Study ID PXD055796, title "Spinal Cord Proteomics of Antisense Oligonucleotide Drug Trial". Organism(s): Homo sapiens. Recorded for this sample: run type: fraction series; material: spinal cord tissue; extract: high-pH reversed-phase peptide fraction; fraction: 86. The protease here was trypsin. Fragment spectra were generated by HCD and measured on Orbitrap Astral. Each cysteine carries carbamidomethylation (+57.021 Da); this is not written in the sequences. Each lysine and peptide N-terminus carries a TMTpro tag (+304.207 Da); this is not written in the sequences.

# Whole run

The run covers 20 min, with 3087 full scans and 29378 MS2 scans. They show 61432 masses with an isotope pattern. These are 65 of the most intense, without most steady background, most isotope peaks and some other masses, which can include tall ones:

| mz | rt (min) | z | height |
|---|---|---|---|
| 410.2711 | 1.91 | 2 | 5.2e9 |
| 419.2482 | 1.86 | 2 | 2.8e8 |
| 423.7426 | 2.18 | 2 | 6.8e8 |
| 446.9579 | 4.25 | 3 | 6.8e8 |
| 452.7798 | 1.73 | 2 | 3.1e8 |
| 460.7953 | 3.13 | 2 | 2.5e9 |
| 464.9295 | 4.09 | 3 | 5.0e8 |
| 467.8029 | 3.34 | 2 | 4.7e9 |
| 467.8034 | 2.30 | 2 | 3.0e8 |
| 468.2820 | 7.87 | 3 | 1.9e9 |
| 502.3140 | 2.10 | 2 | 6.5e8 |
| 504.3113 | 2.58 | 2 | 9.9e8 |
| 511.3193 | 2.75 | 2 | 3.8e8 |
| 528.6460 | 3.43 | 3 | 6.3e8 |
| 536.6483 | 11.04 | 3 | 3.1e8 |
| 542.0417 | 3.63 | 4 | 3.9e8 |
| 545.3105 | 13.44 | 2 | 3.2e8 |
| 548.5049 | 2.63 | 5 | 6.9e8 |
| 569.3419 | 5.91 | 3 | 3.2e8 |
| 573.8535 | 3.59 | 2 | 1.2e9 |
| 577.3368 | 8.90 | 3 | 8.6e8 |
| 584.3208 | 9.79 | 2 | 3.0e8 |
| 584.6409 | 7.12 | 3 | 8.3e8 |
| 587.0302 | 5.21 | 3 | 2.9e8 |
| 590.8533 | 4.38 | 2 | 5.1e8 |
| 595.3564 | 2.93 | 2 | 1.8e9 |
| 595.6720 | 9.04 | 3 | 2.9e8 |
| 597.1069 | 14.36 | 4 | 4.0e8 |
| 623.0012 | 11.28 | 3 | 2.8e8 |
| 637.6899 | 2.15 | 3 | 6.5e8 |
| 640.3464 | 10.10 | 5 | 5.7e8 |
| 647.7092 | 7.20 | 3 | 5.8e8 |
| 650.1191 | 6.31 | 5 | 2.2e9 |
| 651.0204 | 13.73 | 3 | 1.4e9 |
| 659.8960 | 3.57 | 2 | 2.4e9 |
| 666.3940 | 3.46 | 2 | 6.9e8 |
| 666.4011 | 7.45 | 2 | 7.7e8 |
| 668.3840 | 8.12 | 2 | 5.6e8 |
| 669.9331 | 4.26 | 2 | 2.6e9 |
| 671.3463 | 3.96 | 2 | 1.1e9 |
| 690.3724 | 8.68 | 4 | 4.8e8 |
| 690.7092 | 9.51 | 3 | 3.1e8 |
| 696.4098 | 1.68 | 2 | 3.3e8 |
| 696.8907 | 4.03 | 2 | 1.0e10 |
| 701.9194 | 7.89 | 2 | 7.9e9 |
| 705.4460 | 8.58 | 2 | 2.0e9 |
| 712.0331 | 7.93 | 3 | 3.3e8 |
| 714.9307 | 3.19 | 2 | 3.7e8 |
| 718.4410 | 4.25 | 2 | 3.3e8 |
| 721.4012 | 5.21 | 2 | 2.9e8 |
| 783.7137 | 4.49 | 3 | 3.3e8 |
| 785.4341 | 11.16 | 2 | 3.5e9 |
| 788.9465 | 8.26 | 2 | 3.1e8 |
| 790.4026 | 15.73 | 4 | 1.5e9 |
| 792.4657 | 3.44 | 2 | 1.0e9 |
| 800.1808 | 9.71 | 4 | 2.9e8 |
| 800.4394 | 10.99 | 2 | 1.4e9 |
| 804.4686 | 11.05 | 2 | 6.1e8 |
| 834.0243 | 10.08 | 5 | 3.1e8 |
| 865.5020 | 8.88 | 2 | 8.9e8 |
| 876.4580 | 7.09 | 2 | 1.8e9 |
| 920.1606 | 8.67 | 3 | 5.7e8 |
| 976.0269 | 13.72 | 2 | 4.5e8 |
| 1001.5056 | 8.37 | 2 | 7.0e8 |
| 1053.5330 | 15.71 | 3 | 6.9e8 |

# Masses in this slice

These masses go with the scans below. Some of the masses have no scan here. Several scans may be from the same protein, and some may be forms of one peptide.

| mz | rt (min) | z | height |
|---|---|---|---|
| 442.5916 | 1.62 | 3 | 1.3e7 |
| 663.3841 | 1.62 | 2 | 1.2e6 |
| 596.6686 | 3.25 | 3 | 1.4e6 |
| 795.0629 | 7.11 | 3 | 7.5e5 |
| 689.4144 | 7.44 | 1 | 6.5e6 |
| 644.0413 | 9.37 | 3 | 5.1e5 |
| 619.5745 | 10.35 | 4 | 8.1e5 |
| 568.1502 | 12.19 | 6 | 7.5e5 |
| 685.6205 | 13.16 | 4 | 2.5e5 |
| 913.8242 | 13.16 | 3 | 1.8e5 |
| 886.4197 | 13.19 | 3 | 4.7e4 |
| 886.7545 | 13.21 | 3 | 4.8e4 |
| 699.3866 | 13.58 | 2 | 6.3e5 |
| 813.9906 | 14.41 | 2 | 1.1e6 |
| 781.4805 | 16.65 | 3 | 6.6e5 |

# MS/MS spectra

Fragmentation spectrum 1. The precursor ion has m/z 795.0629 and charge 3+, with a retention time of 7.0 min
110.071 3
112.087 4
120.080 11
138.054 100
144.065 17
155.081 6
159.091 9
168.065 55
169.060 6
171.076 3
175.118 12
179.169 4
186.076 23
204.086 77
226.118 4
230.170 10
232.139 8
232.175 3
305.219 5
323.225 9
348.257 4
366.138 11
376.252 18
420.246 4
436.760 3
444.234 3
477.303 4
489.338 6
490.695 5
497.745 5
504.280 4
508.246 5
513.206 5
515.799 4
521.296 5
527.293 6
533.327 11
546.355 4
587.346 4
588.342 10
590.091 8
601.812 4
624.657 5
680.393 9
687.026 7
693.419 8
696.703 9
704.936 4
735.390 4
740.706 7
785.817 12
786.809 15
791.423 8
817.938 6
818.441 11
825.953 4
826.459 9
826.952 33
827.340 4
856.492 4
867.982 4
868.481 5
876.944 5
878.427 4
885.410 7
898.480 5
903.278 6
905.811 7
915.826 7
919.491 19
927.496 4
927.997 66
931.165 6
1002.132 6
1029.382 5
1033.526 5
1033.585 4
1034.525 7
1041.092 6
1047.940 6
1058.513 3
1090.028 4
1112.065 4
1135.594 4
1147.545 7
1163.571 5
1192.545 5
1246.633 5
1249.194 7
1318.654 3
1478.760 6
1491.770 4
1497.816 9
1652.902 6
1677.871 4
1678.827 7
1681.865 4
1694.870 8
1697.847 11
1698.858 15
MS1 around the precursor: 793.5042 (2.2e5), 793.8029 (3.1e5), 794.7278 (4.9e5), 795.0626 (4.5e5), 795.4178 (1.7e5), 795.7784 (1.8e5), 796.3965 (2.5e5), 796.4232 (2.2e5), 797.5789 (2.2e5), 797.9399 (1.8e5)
Identified fragments: [(175.118, "y1 +R"), (232.139, "y2 +G"), (1163.571, "y11"), (376.252, "b1 +A"), (489.338, "b2 +L"), (546.355, "b3 +G"), (693.419, "b4 +F"), (527.293, "y5-NH3"), (919.491, "b6-NH3"), (348.257, "a1"), (138.054, "ox HexNAc fragment"), (144.065, "ox HexNAc fragment"), (168.065, "ox HexNAc-2H2O"), (186.076, "ox HexNAc-H2O"), (204.086, "ox HexNAc"), (366.138, "ox HexHexNAc"), (740.706, "Y3+++"), (826.459, "Y0++"), (927.997, "Y1++"), (112.087, "imm(R-NH3)"), (120.080, "imm(F)")]
Leading candidate: ALGFEN[+730.2644]ATQALGR selected as M+1
How sure: fairly confident, 90%
Could also be: none
Source protein: Galectin-3-binding protein (LGALS3BP, Q08380)

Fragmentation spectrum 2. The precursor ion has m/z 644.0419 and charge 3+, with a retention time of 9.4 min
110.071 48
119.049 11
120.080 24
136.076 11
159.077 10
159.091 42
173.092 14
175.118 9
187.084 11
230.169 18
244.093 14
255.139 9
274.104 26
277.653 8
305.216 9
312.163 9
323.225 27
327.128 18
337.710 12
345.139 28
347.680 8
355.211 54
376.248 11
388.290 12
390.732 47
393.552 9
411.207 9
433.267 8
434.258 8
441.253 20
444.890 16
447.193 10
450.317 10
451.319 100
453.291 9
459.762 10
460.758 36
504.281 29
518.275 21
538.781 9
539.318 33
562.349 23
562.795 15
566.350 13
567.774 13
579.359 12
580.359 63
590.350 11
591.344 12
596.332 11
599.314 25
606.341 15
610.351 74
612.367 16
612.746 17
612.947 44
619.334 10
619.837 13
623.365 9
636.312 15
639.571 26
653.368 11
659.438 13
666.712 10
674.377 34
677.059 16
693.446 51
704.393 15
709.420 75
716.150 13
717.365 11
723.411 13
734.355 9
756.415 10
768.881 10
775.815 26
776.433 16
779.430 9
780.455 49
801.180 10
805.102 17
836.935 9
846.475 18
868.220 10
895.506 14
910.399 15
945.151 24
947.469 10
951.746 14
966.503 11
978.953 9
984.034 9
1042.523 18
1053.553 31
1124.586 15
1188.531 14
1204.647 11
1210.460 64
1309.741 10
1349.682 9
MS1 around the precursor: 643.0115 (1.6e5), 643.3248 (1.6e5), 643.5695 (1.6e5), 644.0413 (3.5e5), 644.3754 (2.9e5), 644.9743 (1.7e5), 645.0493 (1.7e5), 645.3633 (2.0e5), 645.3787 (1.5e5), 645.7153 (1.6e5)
Identified fragments: [(451.319, "y1 +K"), (580.359, "y2 +E"), (693.446, "y3 +L"), (376.248, "b1 +A"), (539.318, "b2 +Y"), (610.351, "b3 +A"), (709.420, "b4 +V"), (780.455, "b5 +A"), (1053.553, "b8 +TGD"), (1124.586, "b9 +A"), (562.349, "y2-H2O"), (244.093, "int(GDA)"), (274.104, "int(TGD)"), (345.139, "int(ATGD)"), (136.076, "imm(Y)"), (305.216, "whole tag")]
Leading candidate: AYAVATGDALLEK
How sure: confident, 99%
Could also be: none
Source protein: Galectin-3-binding protein (LGALS3BP, Q08380)

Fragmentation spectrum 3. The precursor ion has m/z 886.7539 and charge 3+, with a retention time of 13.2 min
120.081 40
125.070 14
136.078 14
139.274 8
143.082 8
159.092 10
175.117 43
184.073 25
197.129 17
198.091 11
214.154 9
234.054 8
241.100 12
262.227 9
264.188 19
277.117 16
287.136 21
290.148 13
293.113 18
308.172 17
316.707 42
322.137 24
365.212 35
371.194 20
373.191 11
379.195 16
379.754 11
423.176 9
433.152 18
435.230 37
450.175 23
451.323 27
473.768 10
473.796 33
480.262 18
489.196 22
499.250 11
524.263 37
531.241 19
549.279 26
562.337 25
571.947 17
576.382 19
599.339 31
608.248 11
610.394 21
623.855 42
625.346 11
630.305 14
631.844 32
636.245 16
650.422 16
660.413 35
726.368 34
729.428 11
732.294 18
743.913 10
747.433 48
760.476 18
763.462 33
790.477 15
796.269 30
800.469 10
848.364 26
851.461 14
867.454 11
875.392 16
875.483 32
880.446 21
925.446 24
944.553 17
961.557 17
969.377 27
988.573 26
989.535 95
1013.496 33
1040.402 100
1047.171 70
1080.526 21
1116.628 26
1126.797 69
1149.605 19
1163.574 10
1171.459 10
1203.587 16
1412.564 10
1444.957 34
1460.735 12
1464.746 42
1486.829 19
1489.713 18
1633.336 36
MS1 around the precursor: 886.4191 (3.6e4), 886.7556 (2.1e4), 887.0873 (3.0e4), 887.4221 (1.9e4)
Identified fragments: [(175.117, "y1 +R"), (290.148, "y2 +D"), (450.175, "y3 +C"), (636.245, "y5 +AD"), (796.269, "y6 +C"), (1040.402, "y8 +ML"), (1171.459, "y9 +M"), (1412.564, "y11 +QL"), (660.413, "b3 +NQI"), (747.433, "b4 +S"), (875.483, "b5 +Q"), (988.573, "b6 +L"), (1116.628, "b7 +Q"), (1486.829, "b10 +EQL"), (433.152, "y3-NH3"), (729.428, "b4-H2O"), (371.194, "int(LQE)"), (373.191, "int(QLM)"), (499.250, "int(QLQE)")]
Leading candidate: NQISQLQEQLMMLCADCDR selected as M+1
How sure: confident, 99%
Could also be: none
Source protein: Ninein (NIN, Q8N4C6)

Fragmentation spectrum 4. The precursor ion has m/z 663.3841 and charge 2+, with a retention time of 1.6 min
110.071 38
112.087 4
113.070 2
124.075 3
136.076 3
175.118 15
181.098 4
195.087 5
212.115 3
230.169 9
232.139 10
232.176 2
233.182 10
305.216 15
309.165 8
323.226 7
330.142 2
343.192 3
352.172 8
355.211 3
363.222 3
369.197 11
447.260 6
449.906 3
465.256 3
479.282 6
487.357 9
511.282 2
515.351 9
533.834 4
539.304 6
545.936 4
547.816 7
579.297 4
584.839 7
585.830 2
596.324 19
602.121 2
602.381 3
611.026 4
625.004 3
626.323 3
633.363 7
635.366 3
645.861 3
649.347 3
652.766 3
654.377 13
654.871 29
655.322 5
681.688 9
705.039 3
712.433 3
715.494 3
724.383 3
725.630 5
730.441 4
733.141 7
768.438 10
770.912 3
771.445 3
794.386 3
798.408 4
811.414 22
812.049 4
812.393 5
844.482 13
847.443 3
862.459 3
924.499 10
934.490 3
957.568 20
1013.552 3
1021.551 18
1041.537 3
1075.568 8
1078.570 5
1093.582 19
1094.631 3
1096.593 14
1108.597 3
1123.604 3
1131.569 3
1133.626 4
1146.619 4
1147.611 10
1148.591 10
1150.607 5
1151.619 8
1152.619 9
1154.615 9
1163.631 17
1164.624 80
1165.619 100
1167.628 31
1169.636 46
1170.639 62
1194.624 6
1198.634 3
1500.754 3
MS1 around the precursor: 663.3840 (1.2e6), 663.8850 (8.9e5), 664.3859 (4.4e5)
Identified fragments: [(175.118, "y1 +R"), (232.139, "y2 +G"), (369.197, "y3 +H"), (539.304, "y5 +GI"), (596.324, "y6 +G"), (724.383, "y7 +Q"), (811.414, "y8 +S"), (924.499, "y9 +I"), (515.351, "b2 +PI"), (602.381, "b3 +S"), (730.441, "b4 +Q"), (844.482, "b6 +GG"), (957.568, "b7 +I"), (1094.631, "b8 +H"), (547.816, "b8++"), (352.172, "y3-NH3"), (465.256, "y4-NH3"), (579.297, "y6-NH3"), (794.386, "y8-NH3"), (712.433, "b4-H2O"), (1133.626, "b9-H2O"), (487.357, "a2"), (654.377, "p-H2O++"), (654.871, "p-NH3++"), (330.142, "int(SQGG)"), (110.071, "imm(H)"), (112.087, "imm(R-NH3)")]
Leading candidate: PISQGGIHGR
How sure: confident, 99%
Could also be: none
Source protein: Glutamate dehydrogenase 1, mitochondrial (GLUD1, P00367) (or a close relative)

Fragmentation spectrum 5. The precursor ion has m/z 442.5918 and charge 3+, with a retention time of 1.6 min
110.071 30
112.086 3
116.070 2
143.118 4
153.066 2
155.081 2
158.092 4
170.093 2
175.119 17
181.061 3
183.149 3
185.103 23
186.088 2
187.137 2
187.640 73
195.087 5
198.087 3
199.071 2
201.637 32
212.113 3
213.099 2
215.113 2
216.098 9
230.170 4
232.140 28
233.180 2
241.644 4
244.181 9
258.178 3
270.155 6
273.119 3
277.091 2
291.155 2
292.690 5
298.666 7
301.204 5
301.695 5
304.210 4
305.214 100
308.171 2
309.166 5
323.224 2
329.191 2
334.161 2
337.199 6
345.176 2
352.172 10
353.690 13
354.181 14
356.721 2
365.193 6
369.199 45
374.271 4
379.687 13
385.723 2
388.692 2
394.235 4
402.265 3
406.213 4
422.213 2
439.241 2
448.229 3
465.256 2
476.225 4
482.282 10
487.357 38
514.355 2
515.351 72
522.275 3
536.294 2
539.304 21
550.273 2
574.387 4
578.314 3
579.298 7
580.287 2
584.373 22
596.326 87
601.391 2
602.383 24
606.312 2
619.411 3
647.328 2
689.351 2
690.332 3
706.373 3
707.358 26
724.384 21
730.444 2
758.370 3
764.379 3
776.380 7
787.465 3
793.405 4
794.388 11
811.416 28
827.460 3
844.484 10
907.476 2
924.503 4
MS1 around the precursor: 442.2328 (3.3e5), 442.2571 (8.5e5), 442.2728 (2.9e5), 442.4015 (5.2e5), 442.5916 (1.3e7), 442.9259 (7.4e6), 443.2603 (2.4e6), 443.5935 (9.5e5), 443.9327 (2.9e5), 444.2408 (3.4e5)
The same neutral mass as scan 4, at another charge and at about the same time. Shared peaks include that scan's y1, y2, y3, y5, y6, y7, y8 and y9.
Identified fragments: [(175.119, "y1 +R"), (232.140, "y2 +G"), (369.199, "y3 +H"), (185.103, "y3++"), (482.282, "y4 +I"), (241.644, "y4++"), (539.304, "y5 +G"), (270.155, "y5++"), (596.326, "y6 +G"), (298.666, "y6++"), (724.384, "y7 +Q"), (811.416, "y8 +S"), (406.213, "y8++"), (924.503, "y9 +I"), (402.265, "b1 +P"), (515.351, "b2 +I"), (602.383, "b3 +S"), (730.444, "b4 +Q"), (787.465, "b5 +G"), (844.484, "b6 +G"), (158.092, "y1-NH3"), (215.113, "y2-NH3"), (352.172, "y3-NH3"), (465.256, "y4-NH3"), (522.275, "y5-NH3"), (579.298, "y6-NH3"), (707.358, "y7-NH3"), (354.181, "y7-NH3++"), (793.405, "y8-H2O"), (794.388, "y8-NH3"), (907.476, "y9-NH3"), (584.373, "b3-H2O"), (827.460, "b6-NH3"), (374.271, "a1"), (487.357, "a2"), (574.387, "a3"), (186.088, "int(QG)"), (195.087, "int(HG)"), (198.087, "int(SQ-H2O)"), (216.098, "int(SQ)"), (273.119, "int(SQG)"), (308.171, "int(GIH)"), (365.193, "int(GGIH)"), (110.071, "imm(H)"), (112.086, "imm(R-NH3)"), (305.214, "whole tag")]
Leading candidate: PISQGGIHGR
How sure: confident, 99%
Could also be: none
Source protein: Glutamate dehydrogenase 1, mitochondrial (GLUD1, P00367) (or a close relative)

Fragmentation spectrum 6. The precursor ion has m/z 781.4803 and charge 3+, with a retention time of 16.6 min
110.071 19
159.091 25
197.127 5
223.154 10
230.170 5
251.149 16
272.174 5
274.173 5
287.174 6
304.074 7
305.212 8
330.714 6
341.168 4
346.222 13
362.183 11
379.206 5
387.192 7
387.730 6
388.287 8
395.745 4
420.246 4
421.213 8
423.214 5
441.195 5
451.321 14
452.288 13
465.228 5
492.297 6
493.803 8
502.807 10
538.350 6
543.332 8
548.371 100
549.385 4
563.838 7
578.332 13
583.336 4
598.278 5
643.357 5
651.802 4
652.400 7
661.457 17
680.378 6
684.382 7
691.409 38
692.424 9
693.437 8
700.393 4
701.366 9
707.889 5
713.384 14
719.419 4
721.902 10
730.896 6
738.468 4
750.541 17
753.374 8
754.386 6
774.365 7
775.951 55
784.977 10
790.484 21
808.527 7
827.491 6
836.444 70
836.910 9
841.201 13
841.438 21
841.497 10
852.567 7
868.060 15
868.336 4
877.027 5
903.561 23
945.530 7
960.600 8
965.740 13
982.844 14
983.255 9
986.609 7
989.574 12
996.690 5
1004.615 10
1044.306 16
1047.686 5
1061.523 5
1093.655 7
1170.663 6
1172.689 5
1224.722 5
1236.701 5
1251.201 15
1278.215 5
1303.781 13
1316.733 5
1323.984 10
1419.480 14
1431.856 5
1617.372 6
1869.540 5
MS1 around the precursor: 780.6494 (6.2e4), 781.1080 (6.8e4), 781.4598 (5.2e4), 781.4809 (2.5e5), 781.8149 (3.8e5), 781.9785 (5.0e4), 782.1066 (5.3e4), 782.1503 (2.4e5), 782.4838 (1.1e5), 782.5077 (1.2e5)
Identified fragments: [(451.321, "y1 +K"), (548.371, "y2 +P"), (661.457, "y3 +I"), (578.332, "b2 +CI"), (691.409, "b3 +L"), (790.484, "b4 +V"), (903.561, "b5 +I"), (1004.615, "b6 +T"), (1303.781, "b8 +WI"), (1431.856, "b9 +Q"), (841.497, "b11++ +HL"), (986.609, "b6-H2O"), (1172.689, "b7-H2O"), (775.951, "b10-H2O++"), (492.297, "int(IQHL)"), (110.071, "imm(H)"), (159.091, "imm(W)")]
Leading candidate: CILVITWIQHLIPK
How sure: confident, 99%
Could also be: none
Source protein: Proteasome activator complex subunit 2 (PSME2, Q9UL46)

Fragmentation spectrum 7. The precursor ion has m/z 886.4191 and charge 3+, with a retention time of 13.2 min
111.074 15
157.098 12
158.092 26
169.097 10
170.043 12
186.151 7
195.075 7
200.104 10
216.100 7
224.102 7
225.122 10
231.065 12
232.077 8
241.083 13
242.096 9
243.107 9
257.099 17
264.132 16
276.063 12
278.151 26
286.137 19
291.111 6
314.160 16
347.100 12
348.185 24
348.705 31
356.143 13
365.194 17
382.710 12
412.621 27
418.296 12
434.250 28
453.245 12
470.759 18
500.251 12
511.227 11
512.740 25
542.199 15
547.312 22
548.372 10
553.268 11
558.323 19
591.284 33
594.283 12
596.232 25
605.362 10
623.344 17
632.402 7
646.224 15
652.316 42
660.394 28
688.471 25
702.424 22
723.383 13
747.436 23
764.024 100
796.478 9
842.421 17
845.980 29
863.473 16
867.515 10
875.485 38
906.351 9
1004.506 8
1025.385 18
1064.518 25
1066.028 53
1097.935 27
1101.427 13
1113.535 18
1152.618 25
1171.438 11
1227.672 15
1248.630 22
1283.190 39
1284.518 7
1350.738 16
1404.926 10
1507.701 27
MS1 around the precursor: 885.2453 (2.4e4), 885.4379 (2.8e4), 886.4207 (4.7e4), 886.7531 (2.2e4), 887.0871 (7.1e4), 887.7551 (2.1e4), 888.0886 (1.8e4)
Identified fragments: [(1171.438, "y9"), (1284.518, "y10 +L"), (547.312, "b2 +NQ"), (660.394, "b3 +I"), (747.436, "b4 +S"), (875.485, "b5 +Q"), (158.092, "y1-NH3"), (1227.672, "b8-H2O"), (632.402, "a3")]
Leading candidate: NQISQLQEQLMMLCADCDR
How sure: fairly confident, 90%
Could also be: none
Source protein: Ninein (NIN, Q8N4C6)

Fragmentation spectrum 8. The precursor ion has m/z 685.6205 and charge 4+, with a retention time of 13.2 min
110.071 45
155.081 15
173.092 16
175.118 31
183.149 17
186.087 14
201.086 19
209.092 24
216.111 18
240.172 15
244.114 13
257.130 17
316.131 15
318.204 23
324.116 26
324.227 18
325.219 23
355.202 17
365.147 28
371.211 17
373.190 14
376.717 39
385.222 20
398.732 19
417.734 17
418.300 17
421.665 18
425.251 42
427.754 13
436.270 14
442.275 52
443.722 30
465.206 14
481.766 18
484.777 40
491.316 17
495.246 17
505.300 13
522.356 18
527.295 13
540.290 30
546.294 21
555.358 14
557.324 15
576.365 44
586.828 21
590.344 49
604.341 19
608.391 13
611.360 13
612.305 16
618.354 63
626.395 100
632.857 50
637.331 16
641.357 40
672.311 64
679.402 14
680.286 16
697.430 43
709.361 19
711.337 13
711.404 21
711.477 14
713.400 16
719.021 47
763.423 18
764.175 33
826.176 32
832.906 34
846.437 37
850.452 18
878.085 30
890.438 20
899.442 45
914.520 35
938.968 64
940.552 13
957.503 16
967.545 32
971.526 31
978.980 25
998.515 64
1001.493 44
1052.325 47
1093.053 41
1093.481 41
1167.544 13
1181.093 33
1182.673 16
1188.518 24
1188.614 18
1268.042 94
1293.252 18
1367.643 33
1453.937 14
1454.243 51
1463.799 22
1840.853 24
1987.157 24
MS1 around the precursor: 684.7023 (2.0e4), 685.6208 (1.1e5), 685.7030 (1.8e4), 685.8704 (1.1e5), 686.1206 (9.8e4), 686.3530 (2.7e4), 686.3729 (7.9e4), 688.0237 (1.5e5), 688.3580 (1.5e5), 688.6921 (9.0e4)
Identified fragments: [(175.118, "y1 +R"), (442.275, "y4 +PGL"), (555.358, "y5 +L"), (626.395, "y6 +A"), (418.300, "b1 +L"), (427.754, "b5++"), (484.777, "b6++ +N"), (850.452, "b13++"), (1093.053, "b18++"), (425.251, "y4-NH3"), (110.071, "imm(H)")]
Leading candidate: LELGHNPLTYAGEEDGLALPGLR
How sure: fairly confident, 90%
Could also be: none
Source protein: Chondroadherin-like protein (CHADL, Q6NUI6)

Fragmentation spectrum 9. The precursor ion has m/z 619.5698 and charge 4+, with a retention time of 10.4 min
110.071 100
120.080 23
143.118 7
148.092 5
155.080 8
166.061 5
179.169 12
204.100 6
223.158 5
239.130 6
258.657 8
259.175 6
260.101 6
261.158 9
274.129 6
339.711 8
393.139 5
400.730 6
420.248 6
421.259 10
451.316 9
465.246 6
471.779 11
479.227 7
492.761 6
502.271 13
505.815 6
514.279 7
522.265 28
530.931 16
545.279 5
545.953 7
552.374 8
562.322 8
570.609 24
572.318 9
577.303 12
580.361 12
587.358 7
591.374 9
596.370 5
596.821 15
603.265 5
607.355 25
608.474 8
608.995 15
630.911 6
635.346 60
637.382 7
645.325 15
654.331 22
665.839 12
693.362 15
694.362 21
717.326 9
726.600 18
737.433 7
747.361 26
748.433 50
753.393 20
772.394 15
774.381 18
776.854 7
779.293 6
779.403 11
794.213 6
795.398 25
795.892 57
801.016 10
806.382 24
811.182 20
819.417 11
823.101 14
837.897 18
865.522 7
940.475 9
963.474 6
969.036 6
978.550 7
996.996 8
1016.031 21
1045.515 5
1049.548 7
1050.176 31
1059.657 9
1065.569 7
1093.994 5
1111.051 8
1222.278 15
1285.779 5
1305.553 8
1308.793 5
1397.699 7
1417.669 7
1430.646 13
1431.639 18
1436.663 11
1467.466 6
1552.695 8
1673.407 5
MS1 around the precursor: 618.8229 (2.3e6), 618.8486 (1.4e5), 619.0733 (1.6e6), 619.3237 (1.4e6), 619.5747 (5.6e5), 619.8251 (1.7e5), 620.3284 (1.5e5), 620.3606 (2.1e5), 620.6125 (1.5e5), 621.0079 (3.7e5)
Identified fragments: [(451.316, "y1 +K"), (596.821, "y7++"), (654.331, "y8++ +D"), (747.361, "y10++ +GE"), (795.892, "y11++ +P"), (465.246, "b1 +C"), (522.265, "b2 +G"), (635.346, "b3 +I"), (748.433, "b4 +I"), (772.394, "b11++"), (514.279, "y6-H2O++"), (645.325, "y8-H2O++"), (996.996, "y15-H2O++"), (607.355, "a3"), (110.071, "imm(H)"), (120.080, "imm(F)")]
Leading candidate: CGIIHPGEDFLCLEGK plus a sodium ion in place of a proton (+21.982 Da), site not determined
How sure: fairly confident, 85%
Could also be: none
Source protein: Plasma membrane calcium-transporting ATPase 2 (ATP2B2, Q01814) (or a close relative)

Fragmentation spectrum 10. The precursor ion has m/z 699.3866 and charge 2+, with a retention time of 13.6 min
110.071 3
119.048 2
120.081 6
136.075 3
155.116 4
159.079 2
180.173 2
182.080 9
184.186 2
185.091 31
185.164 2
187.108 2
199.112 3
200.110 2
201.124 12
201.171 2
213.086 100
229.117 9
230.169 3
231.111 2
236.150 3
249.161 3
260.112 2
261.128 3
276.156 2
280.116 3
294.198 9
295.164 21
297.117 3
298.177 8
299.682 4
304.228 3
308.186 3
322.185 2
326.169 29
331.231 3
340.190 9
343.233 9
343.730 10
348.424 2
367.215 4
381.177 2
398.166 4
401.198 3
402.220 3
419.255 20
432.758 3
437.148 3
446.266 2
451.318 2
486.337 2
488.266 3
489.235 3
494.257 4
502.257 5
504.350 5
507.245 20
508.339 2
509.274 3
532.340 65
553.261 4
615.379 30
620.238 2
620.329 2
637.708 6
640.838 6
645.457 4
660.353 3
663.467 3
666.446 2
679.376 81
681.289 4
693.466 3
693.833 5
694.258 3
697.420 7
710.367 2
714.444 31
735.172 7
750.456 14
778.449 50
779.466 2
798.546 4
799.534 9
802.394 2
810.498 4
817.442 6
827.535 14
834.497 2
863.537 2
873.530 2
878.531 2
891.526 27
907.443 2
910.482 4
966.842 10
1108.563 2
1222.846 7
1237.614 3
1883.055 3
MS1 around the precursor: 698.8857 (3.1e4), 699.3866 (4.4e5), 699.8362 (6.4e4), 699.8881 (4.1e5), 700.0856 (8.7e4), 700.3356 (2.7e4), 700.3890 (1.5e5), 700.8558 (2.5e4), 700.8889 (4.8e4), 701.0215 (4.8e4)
Identified fragments: [(182.080, "y1 +Y"), (295.164, "y2 +L"), (507.245, "y4 +PD"), (620.329, "y5 +I"), (419.255, "b1 +N"), (532.340, "b2 +I"), (679.376, "b3 +M[+15.9949]"), (778.449, "b4 +V"), (891.526, "b5 +I"), (489.235, "y4-H2O"), (615.379, "b3-CH4SO"), (714.444, "b4-CH4SO"), (827.535, "b5-CH4SO"), (504.350, "a2"), (863.537, "a5"), (326.169, "int(IPD)"), (136.075, "imm(Y)")]
Leading candidate: NIM[+15.9949]VIPDLY
How sure: confident, 99%
Could also be: none
Source protein: Glutamate dehydrogenase 1, mitochondrial (GLUD1, P00367)

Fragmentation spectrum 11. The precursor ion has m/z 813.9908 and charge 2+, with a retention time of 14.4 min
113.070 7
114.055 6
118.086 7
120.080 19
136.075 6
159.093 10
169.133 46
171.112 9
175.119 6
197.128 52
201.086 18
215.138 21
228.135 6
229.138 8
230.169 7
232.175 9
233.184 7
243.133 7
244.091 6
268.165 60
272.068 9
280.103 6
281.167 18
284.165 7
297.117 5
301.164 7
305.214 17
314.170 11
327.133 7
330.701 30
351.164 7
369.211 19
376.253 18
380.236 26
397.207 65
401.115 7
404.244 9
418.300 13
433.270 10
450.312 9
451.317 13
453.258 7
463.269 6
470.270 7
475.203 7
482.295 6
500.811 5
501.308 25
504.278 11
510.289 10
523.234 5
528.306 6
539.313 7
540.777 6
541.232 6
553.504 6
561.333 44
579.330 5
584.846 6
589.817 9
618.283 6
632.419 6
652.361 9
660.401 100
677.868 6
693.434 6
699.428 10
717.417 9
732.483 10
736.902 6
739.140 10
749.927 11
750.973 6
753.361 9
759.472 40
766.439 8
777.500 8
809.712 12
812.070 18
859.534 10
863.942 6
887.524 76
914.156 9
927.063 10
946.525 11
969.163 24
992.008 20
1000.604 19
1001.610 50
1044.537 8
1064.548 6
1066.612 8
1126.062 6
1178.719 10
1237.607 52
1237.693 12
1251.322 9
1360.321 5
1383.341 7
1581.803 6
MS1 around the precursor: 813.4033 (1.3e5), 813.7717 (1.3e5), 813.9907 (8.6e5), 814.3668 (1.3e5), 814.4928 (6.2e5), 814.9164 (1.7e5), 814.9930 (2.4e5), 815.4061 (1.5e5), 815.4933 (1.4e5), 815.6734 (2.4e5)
Identified fragments: [(118.086, "y1 +V"), (376.253, "b1 +A"), (433.270, "b2 +G"), (561.333, "b3 +Q"), (660.401, "b4 +V"), (759.472, "b5 +V"), (887.524, "b6 +Q"), (1000.604, "b7 +I"), (1178.719, "b9-H2O"), (859.534, "a6"), (268.165, "int(PVA)"), (314.170, "int(AEI)"), (397.207, "int(PVAE)"), (510.289, "int(PVAEI)"), (305.214, "whole tag")]
Leading candidate: AGQVVQIPVAEIV
How sure: confident, 99%
Could also be: none
Source protein: Plasma membrane calcium-transporting ATPase 2 (ATP2B2, Q01814)

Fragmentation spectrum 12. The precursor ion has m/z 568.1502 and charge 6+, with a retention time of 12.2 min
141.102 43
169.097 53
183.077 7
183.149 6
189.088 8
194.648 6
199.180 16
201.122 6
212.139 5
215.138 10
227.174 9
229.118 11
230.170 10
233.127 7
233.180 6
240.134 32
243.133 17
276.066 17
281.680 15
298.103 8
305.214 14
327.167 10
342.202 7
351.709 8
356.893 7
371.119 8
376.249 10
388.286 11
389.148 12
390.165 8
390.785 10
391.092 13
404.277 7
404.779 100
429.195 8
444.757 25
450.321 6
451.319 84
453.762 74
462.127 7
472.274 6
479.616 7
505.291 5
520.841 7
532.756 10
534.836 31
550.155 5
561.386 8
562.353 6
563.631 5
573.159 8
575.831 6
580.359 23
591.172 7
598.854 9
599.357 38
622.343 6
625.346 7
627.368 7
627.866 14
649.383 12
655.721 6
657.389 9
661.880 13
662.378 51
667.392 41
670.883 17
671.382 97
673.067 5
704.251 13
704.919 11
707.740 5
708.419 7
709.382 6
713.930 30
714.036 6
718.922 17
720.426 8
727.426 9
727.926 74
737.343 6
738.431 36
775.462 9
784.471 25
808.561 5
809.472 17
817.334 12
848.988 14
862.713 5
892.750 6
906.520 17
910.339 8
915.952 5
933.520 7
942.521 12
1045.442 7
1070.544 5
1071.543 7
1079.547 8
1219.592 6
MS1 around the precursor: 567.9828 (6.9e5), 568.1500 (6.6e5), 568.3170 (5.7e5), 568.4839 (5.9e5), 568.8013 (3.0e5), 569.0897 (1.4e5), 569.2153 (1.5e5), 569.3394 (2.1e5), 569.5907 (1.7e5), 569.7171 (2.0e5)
Identified fragments: [(451.319, "y1 +K"), (580.359, "y2 +E"), (667.392, "y3 +S"), (738.431, "y4 +A"), (809.472, "y5 +A"), (906.520, "y6 +P"), (453.762, "y6++"), (376.249, "b1 +A"), (808.561, "b2 +K"), (404.779, "b2++"), (534.836, "b4++ +PY"), (599.357, "b5++ +E"), (627.866, "b6++ +G"), (671.382, "b7++ +S"), (727.926, "b8++ +I"), (784.471, "b9++ +L"), (848.988, "b10++ +E"), (1079.547, "b14++"), (562.353, "y2-H2O"), (281.680, "y2-H2O++"), (649.383, "y3-H2O"), (720.426, "y4-H2O"), (444.757, "y6-H2O++"), (662.378, "b7-H2O++"), (718.922, "b8-H2O++"), (775.462, "b9-H2O++"), (933.520, "b12-NH3++"), (1070.544, "b14-H2O++"), (141.102, "int(PA-CO)"), (169.097, "int(PA)"), (199.180, "int(IL-CO)"), (201.122, "int(SI)"), (215.138, "int(LE-CO)"), (227.174, "int(IL)"), (229.118, "int(DI)"), (240.134, "int(PAA)"), (243.133, "int(LE)"), (276.066, "int(DC)"), (327.167, "int(PAAS)"), (342.202, "int(DIL)"), (389.148, "int(CDI)"), (390.165, "int(PYE)"), (391.092, "int(DCD)"), (429.195, "int(LEAD)"), (462.127, "int(ADCD)"), (305.214, "whole tag")]
Leading candidate: AKPYEGSILEADCDILIPAASEK selected as M+1
How sure: confident, 99%
Could also be: none
Source protein: Glutamate dehydrogenase 1, mitochondrial (GLUD1, P00367)

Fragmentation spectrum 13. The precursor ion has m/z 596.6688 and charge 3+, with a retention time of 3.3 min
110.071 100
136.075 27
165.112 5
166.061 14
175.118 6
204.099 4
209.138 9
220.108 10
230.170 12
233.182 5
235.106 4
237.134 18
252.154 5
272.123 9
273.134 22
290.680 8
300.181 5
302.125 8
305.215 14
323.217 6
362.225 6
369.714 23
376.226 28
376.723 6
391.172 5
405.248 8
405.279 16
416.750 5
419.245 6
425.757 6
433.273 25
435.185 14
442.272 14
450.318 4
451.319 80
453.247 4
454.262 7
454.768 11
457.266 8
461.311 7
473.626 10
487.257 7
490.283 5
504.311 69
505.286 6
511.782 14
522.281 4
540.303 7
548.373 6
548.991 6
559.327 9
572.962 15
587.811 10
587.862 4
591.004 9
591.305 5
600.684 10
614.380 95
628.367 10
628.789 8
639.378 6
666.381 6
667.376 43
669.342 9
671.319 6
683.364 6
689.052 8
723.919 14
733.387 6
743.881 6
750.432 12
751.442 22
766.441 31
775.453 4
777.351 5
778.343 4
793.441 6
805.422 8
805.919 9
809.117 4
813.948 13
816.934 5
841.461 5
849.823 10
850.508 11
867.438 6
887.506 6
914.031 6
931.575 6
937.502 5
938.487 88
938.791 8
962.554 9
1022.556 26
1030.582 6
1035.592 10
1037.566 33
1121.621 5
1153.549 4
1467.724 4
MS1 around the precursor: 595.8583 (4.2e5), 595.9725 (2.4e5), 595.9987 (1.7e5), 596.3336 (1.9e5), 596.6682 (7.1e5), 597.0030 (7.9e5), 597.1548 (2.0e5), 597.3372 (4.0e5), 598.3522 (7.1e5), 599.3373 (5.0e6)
Identified fragments: [(451.319, "y1 +K"), (614.380, "y2 +Y"), (751.442, "y3 +H"), (376.226, "y3++"), (850.508, "y4 +V"), (425.757, "y4++"), (1022.556, "y6 +GD"), (511.782, "y6++"), (1121.621, "y7 +V"), (433.273, "b1 +Q"), (504.311, "b2 +A"), (667.376, "b3 +Y"), (766.441, "b4 +V"), (938.487, "b6 +GD"), (1037.566, "b7 +V"), (587.811, "b8++ +H"), (669.342, "b9++ +Y"), (405.279, "a1"), (639.378, "a3"), (209.138, "int(VH-CO)"), (235.106, "int(AY)"), (237.134, "int(VH)"), (272.123, "int(VGD)"), (435.185, "int(YVGD)"), (110.071, "imm(H)"), (136.075, "imm(Y)"), (305.215, "whole tag")]
Leading candidate: QAYVGDVHYK
How sure: confident, 99%
Could also be: none
Source protein: Plasma membrane calcium-transporting ATPase 2 (ATP2B2, Q01814)

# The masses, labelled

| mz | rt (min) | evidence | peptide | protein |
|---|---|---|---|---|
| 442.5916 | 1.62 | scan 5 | PISQGGIHGR | GLUD1 (or a close relative) |
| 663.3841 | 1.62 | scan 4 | PISQGGIHGR | GLUD1 (or a close relative) |
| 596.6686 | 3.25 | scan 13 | QAYVGDVHYK | ATP2B2 |
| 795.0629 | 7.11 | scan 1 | ALGFEN[+730.2644]ATQALGR selected as M+1 | LGALS3BP |
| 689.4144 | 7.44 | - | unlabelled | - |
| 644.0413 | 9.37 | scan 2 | AYAVATGDALLEK | LGALS3BP |
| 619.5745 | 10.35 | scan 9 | CGIIHPGEDFLCLEGK and a sodium ion in place of a proton (+21.982 Da), position not fixed by the fragments | ATP2B2 (or a close relative) |
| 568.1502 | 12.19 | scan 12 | AKPYEGSILEADCDILIPAASEK selected as M+1 | GLUD1 |
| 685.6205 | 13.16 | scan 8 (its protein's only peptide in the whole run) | LELGHNPLTYAGEEDGLALPGLR | CHADL (rests on one peptide) |
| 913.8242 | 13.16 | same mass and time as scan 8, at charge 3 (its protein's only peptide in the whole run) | LELGHNPLTYAGEEDGLALPGLR | CHADL (rests on one peptide) |
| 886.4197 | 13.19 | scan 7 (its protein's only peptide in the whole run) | NQISQLQEQLMMLCADCDR | NIN (rests on one peptide) |
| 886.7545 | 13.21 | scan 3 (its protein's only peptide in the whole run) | NQISQLQEQLMMLCADCDR selected as M+1 | NIN (rests on one peptide) |
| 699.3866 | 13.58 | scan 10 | NIM[+15.9949]VIPDLY | GLUD1 |
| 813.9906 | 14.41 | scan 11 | AGQVVQIPVAEIV | ATP2B2 |
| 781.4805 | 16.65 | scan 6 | CILVITWIQHLIPK | PSME2 |

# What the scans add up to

- Scans 1 and 2: 2 peptides of Galectin-3-binding protein (LGALS3BP, Q08380). These scans cover residues 64-76 and 265-277 of its 585 residues.
- Scans 4, 5, 10 and 12: 3 peptides of Glutamate dehydrogenase 1, mitochondrial (GLUD1, P00367). These scans cover residues 259-268, 364-386 and 421-429 of its 558 residues. 1 of the peptides could also come from a close relative.
- Scans 9, 11 and 13: 3 peptides of Plasma membrane calcium-transporting ATPase 2 (ATP2B2, Q01814). These scans cover residues 197-209, 513-522 and 745-760 of its 1243 residues. 1 of the peptides could also come from a close relative.